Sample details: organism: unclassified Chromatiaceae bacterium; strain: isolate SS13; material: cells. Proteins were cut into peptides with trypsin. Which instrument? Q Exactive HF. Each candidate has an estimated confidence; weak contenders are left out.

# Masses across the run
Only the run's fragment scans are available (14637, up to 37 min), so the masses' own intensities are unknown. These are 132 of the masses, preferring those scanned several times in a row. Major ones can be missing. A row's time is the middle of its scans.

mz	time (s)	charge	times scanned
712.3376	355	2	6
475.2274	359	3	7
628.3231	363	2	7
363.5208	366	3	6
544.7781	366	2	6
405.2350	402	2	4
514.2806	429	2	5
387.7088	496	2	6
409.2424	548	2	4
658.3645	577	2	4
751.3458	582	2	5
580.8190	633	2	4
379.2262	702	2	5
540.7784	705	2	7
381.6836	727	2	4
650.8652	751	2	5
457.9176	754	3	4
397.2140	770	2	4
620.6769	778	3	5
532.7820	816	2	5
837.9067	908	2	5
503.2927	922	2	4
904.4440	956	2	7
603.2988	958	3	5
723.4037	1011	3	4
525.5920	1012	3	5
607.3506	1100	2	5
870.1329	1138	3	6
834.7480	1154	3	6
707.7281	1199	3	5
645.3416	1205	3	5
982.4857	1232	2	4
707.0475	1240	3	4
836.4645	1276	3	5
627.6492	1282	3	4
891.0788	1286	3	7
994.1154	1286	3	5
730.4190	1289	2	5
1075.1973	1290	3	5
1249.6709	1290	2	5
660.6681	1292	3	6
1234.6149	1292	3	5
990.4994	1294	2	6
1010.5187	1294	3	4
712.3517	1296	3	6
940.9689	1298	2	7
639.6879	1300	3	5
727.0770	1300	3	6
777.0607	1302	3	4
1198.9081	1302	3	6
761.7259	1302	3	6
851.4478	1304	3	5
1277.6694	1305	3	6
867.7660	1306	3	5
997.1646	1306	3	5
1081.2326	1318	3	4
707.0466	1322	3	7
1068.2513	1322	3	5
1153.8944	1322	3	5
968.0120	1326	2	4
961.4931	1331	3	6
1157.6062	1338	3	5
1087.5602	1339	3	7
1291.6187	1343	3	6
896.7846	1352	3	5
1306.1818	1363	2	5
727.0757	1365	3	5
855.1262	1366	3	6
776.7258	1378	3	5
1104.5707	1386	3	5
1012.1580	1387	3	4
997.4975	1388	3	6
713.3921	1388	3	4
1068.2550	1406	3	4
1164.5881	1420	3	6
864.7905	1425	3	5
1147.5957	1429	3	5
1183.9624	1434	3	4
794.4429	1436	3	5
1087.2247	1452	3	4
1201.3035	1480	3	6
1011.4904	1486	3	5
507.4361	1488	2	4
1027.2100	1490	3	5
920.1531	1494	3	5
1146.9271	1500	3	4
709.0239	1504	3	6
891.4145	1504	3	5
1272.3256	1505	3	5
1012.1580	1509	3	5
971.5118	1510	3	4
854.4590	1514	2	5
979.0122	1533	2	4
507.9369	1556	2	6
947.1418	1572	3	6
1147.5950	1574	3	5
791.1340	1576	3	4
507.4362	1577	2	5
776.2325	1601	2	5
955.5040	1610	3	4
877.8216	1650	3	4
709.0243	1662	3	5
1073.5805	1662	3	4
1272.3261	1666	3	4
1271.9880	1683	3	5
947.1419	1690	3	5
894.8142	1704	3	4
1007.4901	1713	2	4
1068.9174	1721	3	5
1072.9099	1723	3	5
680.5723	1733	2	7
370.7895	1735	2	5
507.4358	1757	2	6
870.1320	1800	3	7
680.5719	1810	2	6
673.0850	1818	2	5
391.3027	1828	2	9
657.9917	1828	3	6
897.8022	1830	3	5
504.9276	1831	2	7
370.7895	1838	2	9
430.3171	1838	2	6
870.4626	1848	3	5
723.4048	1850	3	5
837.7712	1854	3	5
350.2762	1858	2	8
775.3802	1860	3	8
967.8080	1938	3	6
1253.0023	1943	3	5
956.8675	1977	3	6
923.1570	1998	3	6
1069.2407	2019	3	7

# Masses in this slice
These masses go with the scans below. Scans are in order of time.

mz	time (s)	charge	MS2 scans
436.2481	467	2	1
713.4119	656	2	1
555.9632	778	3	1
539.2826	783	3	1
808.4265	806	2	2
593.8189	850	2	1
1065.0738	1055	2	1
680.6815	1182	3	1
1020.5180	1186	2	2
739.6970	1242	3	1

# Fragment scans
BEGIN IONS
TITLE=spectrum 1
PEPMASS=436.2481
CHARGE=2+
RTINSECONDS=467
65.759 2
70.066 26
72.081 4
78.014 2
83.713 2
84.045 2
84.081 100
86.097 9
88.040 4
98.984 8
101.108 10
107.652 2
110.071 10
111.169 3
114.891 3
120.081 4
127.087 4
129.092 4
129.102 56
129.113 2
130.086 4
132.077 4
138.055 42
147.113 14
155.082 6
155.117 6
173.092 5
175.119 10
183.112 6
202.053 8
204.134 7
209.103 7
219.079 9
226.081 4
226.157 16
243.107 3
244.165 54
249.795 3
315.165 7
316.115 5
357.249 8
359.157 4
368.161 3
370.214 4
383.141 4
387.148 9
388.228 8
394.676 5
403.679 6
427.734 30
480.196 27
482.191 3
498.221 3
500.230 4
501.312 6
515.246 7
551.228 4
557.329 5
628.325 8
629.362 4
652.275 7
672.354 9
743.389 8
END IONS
Call: KADAELPK
Conf.: 99%
Alternative assignments: none found
Annotation: imm. P 70.066, imm. E-H2O 84.045, imm. K-NH3 84.081, imm. L/I 86.097, imm. D 88.040, a1 101.108, y1-H2O 129.102, y1-NH3 130.086, y1 147.113, b2-NH3 183.112, y2-H2O 226.157, y2 244.165, b3 315.165, internal DAE 316.115, y3 357.249, internal ADAE 387.148, precursor-NH3++ 427.734, b5-NH3 498.221, b5 515.246, y5 557.329, b6 628.325, y6 672.354, y7 743.389

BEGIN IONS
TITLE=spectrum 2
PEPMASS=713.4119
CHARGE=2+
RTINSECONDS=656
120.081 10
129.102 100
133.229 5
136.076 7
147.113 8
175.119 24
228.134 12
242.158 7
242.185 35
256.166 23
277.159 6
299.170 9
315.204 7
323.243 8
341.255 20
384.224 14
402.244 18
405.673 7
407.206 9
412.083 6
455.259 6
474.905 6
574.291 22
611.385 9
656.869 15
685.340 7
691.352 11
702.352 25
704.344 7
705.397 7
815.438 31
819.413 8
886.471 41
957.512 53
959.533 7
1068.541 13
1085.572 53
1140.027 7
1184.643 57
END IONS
Call: LKVQAAIQGDQVR
Conf.: 99%
Alternative assignments: none found
Annotation: y1 175.119, internal VQ 228.134, b2 242.185, internal AAI 256.166, internal VQA 299.170, b3-H2O 323.243, b3 341.255, internal QAAI 384.224, y3 402.244, y5 574.291, b6 611.385, y12++ 656.869, y6 702.352, y7 815.438, y8 886.471, y9 957.512, y10-NH3 1068.541, y10 1085.572, y11 1184.643

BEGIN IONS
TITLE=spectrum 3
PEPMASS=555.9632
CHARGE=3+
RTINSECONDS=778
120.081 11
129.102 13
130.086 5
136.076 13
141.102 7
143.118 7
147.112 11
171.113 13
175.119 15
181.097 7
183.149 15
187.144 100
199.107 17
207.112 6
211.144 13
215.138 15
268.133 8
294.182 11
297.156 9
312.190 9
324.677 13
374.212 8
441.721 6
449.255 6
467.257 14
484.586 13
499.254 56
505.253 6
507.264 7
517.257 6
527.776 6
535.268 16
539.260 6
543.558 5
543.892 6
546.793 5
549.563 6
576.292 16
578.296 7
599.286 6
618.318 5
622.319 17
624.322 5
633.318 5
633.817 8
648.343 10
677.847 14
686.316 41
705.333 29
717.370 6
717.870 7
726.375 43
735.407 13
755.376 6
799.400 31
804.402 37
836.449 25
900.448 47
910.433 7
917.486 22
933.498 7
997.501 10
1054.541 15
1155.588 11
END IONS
Call: TIPAQTHLVEAMQAR
Conf.: 99%
Alternative assignments: none found
Annotation: y1 175.119, internal IP-CO 183.149, a2 187.144, internal IP 211.144, b2 215.138, b3-H2O 294.182, internal PAQ 297.156, b3 312.190, y3 374.212, y13+++ 484.586, y4 505.253, y9++ 527.776, y5 576.292, y10++ 578.296, y11-H2O++ 633.318, y11-NH3++ 633.817, internal PAQTHL 648.343, y12++ 677.847, y6 705.333, y13-H2O++ 717.370, y13-H2O++ M+1 717.870, y13++ 726.375, y7 804.402, y8-NH3 900.448, y8 917.486, y9 1054.541, y10 1155.588

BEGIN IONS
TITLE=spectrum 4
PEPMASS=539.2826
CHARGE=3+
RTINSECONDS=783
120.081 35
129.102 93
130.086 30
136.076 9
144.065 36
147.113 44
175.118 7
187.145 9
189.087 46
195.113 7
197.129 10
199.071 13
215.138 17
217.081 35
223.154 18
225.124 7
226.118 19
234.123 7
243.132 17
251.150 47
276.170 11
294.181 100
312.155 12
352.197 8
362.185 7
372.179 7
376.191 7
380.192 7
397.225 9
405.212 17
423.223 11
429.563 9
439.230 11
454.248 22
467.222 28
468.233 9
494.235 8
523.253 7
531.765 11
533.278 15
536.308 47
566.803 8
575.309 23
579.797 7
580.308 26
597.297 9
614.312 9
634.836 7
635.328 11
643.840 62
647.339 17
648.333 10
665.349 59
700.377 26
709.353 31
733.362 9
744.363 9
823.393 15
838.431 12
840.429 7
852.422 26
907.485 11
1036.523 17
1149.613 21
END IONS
Call: DTLHLENKELEFK
Conf.: 99%
Alternative assignments: none found
Annotation: imm. F 120.081, y1-H2O 129.102, y1-NH3 130.086, y1 147.113, internal TL-CO 187.145, a2 189.087, internal TL-H2O 197.129, b2-H2O 199.071, internal TL 215.138, b2 217.081, internal LH-CO 223.154, internal LE-H2O 225.124, internal LE 243.132, internal LH 251.150, y2-H2O 276.170, y2 294.181, b3-H2O 312.155, internal TLH 352.197, internal ELE 372.179, internal HLE 380.192, y6++ 397.225, y3-H2O 405.212, y3 423.223, y10+++ 429.563, a4 439.230, y7++ 454.248, b4 467.222, internal HLEN 494.235, b9-H2O++ 531.765, precursor-H2O+++ 533.278, y4 536.308, y9-NH3++ 566.803, y9++ 575.309, b5 580.308, y10-H2O++ 634.836, y10-NH3++ 635.328, y10++ 643.840, y5-H2O 647.339, y5 665.349, y11++ 700.377, b6 709.353, b7 823.393, y7 907.485, y8 1036.523, y9 1149.613

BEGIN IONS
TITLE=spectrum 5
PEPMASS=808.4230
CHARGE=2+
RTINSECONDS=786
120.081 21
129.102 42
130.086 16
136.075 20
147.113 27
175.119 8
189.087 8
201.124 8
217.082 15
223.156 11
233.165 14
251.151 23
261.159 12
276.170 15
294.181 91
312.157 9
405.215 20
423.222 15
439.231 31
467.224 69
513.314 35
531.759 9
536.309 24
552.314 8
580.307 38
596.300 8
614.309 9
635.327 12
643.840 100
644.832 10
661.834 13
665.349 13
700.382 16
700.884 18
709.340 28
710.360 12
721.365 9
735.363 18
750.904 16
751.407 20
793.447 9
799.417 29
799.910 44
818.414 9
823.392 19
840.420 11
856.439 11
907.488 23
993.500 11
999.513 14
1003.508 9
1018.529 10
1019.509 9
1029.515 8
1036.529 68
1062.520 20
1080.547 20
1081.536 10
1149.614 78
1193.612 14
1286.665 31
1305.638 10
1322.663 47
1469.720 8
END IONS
The same neutral mass as scan 4, at another charge and at about the same time. The peaks in common include that scan's y3, y4, y5, y7, y8, y9, y10++ and y11++.
Call: DTLHLENKELEFK
Conf.: 99%
Alternative assignments: none found
Annotation: imm. F 120.081, y1-H2O 129.102, y1-NH3 130.086, y1 147.113, a2 189.087, b2 217.082, internal LH-CO 223.156, internal LH 251.151, y2-H2O 276.170, y2 294.181, b3-H2O 312.157, y3-H2O 405.215, y3 423.222, a4 439.231, b4 467.224, b9-H2O++ 531.759, y4 536.309, a5 552.314, b5 580.307, y10-NH3++ 635.327, y10++ 643.840, b11++ 661.834, y5 665.349, y11++ 700.382, y11++ M+1 700.884, b12++ 735.363, y12++ 750.904, y12++ M+1 751.407, y6 793.447, precursor-H2O++ 799.417, precursor-NH3++ 799.910, b7 823.392, y7 907.488, y8-H2O 1018.529, y8-NH3 1019.509, y8 1036.529, b9-H2O 1062.520, y9 1149.614, b10 1193.612, y10 1286.665, b11-NH3 1305.638, b11 1322.663, b12 1469.720

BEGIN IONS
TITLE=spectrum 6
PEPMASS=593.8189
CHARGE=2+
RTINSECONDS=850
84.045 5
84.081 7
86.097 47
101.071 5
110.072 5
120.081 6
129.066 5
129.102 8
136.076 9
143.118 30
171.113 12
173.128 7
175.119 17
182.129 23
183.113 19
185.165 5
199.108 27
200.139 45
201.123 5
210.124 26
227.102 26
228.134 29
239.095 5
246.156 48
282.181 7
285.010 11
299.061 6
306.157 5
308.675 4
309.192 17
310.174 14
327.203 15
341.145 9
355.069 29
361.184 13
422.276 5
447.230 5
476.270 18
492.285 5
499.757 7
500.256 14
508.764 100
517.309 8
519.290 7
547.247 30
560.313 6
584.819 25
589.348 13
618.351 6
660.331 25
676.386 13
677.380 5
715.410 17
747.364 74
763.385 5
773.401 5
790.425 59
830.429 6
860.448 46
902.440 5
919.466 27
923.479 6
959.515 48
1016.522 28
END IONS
Call: QVVLSIADDAR
Conf.: 90%
Alternative assignments: none found
Annotation: imm. Q-NH3 84.045, imm. L/I 86.097, a1 101.071, internal LS-CO 173.128, y1 175.119, internal LS-H2O 183.113, a2 200.139, internal LS 201.123, b2-H2O 210.124, b2 228.134, y2 246.156, b3-H2O 309.192, b3-NH3 310.174, b3 327.203, y3 361.184, b4-H2O 422.276, y5 547.247, precursor-H2O++ 584.819, y6 660.331, y7 747.364, y8 860.448, b9-H2O 923.479, y9 959.515

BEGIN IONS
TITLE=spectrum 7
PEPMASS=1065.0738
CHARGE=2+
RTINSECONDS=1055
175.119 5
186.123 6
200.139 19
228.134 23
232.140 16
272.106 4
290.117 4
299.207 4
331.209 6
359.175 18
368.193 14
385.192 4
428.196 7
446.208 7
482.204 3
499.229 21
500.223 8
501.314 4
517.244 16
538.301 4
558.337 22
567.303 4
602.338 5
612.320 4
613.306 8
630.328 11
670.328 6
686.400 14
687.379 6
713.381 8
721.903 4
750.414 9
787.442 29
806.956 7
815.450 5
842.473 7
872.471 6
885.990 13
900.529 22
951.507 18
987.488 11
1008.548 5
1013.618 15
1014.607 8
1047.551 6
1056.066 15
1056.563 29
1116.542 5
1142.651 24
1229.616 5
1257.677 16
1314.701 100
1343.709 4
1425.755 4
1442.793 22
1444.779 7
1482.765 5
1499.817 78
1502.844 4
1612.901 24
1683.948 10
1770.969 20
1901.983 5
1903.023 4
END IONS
Call: NLM[+15.9949]AALGKGDEVLTQGGLIGR
Conf.: 75%
Alternative assignments: NLM[+15.9949]AALGKGDELVTQGGLIGR (20%)
The peaks leave doubt about the order of one residue pair.
Annotation under the best match: y1 175.119, internal GK 186.123, a2 200.139, b2 228.134, y2 232.140, internal M[+15.9949]AA 290.117, internal LGK 299.207, b4-H2O 428.196, b4 446.208, b5-H2O 499.229, b5-NH3 500.223, b5 517.244, b6-H2O 612.320, b6-NH3 613.306, b6 630.328, b7-NH3 670.328, y14-NH3++ 713.381, y14++ 721.903, y15++ 750.414, y16++ 806.956, b8 815.450, y17++ 842.473, b9 872.471, y19++ 951.507, b10 987.488, y10 1013.618, precursor-H2O++ 1056.066, precursor-NH3++ 1056.563, b11 1116.542, y11 1142.651, y12 1257.677, y13 1314.701, y14-NH3 1425.755, y14 1442.793, y15 1499.817, y16 1612.901, y17 1683.948

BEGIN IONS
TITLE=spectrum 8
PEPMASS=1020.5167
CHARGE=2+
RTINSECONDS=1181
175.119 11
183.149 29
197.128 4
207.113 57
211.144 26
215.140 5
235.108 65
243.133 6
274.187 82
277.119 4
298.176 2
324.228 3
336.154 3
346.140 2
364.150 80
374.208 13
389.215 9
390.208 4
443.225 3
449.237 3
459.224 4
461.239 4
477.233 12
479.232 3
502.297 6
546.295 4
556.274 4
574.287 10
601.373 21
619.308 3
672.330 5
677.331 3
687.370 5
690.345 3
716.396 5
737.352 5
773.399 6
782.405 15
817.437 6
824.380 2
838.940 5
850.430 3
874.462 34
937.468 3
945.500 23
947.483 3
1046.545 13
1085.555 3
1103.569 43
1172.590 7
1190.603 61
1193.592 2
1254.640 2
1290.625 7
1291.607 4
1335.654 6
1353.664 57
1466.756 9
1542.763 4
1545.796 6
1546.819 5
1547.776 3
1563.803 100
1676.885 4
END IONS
Call: SFELPIYSGTAGTDVIDVR
Conf.: 99%
Alternative assignments: none found
Annotation: y1 175.119, internal LP-CO 183.149, a2 207.113, internal LP 211.144, internal EL-CO 215.140, b2 235.108, internal EL 243.133, y2 274.187, internal FE 277.119, internal LPI 324.228, a3 336.154, b3-H2O 346.140, b3 364.150, internal PIY 374.208, y3 389.215, a4 449.237, b4-H2O 459.224, internal PIYS 461.239, b4 477.233, y4 502.297, a5 546.295, b5-H2O 556.274, b5 574.287, y5 601.373, internal PIYSGT 619.308, y13++ 677.331, b6 687.370, y6 716.396, y15-H2O++ 773.399, y15++ 782.405, y7 817.437, y16++ 838.940, b7 850.430, y8 874.462, b8 937.468, y9 945.500, y10 1046.545, y11-H2O 1085.555, y11 1103.569, y12-H2O 1172.590, y12 1190.603, y13-H2O 1335.654, y13 1353.664, y14 1466.756, y15-H2O 1545.796, y15 1563.803, y16 1676.885

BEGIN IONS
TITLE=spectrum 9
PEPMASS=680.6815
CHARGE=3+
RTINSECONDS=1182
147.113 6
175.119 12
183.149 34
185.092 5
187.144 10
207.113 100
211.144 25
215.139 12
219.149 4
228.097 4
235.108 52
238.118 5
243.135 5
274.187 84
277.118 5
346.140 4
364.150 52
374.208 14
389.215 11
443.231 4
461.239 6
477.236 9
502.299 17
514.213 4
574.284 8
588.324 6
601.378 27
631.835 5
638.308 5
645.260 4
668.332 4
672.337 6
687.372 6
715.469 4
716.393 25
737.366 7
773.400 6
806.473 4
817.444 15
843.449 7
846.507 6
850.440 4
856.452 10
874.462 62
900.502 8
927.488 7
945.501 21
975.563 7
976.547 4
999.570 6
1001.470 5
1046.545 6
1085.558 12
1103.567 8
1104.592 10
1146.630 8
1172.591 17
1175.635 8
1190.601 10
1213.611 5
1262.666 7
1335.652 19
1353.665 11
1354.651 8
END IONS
Same neutral mass as scan 8, at another charge and at about the same time. Recurring here: that scan's y6, y7, y8, y9, y10, y11, y12 and y13.
Call: SFELPIYSGTAGTDVIDVR
Conf.: 99%
Alternative assignments: none found
Annotation: y1 175.119, internal LP-CO 183.149, a2 207.113, internal LP 211.144, internal EL-CO 215.139, b2 235.108, internal EL 243.135, y2 274.187, internal FE 277.118, b3-H2O 346.140, b3 364.150, internal PIY 374.208, y3 389.215, internal PIYS 461.239, b4 477.236, y4 502.299, b5 574.284, y13-H2O++ 668.332, b6 687.372, y6 716.393, y15-H2O++ 773.400, y7 817.444, b7 850.440, y8-H2O 856.452, y8 874.462, y9-H2O 927.488, y9 945.501, y10 1046.545, y11-H2O 1085.558, y11 1103.567, y12-H2O 1172.591, y12 1190.601, y13-H2O 1335.652, y13 1353.665

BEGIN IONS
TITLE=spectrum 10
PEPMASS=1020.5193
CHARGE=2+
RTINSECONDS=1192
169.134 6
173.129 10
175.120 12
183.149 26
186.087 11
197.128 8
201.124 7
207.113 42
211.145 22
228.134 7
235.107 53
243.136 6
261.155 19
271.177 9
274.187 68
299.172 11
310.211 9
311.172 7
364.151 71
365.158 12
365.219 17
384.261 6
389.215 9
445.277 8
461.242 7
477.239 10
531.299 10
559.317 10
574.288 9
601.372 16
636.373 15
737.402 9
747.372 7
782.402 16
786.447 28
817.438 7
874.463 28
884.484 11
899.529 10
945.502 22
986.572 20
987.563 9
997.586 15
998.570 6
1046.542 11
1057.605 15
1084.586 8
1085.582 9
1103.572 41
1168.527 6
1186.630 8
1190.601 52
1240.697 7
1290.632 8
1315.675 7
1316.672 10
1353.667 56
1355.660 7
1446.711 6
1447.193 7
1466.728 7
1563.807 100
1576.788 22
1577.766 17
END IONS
The same neutral mass as scan 9, in a different charge state and at about the same time. Recurring here: that scan's y3, y7, y8, y9, y10, y11, y12 and y13.
Call: SFELPIYSGTAGTDVIDVR
Conf.: 99%
Alternative assignments: none found
Annotation: y1 175.120, internal LP-CO 183.149, a2 207.113, internal LP 211.145, b2 235.107, internal EL 243.136, y2 274.187, b3 364.151, y3 389.215, internal PIYS 461.242, b4 477.239, b5 574.288, y5 601.372, y15++ 782.402, y7 817.438, y8 874.463, y9 945.502, y10 1046.542, y11 1103.572, y12 1190.601, y13 1353.667, y15 1563.807

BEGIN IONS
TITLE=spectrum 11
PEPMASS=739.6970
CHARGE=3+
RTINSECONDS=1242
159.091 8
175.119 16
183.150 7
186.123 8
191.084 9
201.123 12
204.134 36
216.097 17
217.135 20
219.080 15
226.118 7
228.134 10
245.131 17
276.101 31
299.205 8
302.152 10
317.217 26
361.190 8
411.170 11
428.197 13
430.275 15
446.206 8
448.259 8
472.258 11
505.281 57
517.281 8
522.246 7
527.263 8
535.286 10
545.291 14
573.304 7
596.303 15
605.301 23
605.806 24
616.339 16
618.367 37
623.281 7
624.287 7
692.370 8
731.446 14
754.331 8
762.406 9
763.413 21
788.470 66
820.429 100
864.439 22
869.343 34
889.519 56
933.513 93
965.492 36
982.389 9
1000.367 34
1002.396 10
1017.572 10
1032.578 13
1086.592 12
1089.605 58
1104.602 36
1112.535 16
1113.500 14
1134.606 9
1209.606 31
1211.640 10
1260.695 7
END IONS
Call: MDKFTDMMLSQTGLLGMIGK
Conf.: 99%
Alternative assignments: none found
Annotation: y2-H2O 186.123, y2 204.134, a2 219.080, y3-H2O 299.205, internal LGM 302.152, y3 317.217, y4 448.259, y5 505.281, b4 522.246, y6 618.367, b5 623.281, y7 731.446, y8 788.470, b7 869.343, y9 889.519, b8-H2O 982.389, y10 1017.572, y11-H2O 1086.592, y11 1104.602

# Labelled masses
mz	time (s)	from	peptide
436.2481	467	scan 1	KADAELPK
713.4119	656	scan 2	LKVQAAIQGDQVR
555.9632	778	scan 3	TIPAQTHLVEAMQAR
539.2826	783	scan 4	DTLHLENKELEFK
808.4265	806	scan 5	DTLHLENKELEFK
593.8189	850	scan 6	QVVLSIADDAR
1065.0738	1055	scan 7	NLM[+15.9949]AALGKGDEVLTQGGLIGR (uncertain)
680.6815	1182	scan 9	SFELPIYSGTAGTDVIDVR
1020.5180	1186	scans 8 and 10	SFELPIYSGTAGTDVIDVR
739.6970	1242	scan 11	MDKFTDMMLSQTGLLGMIGK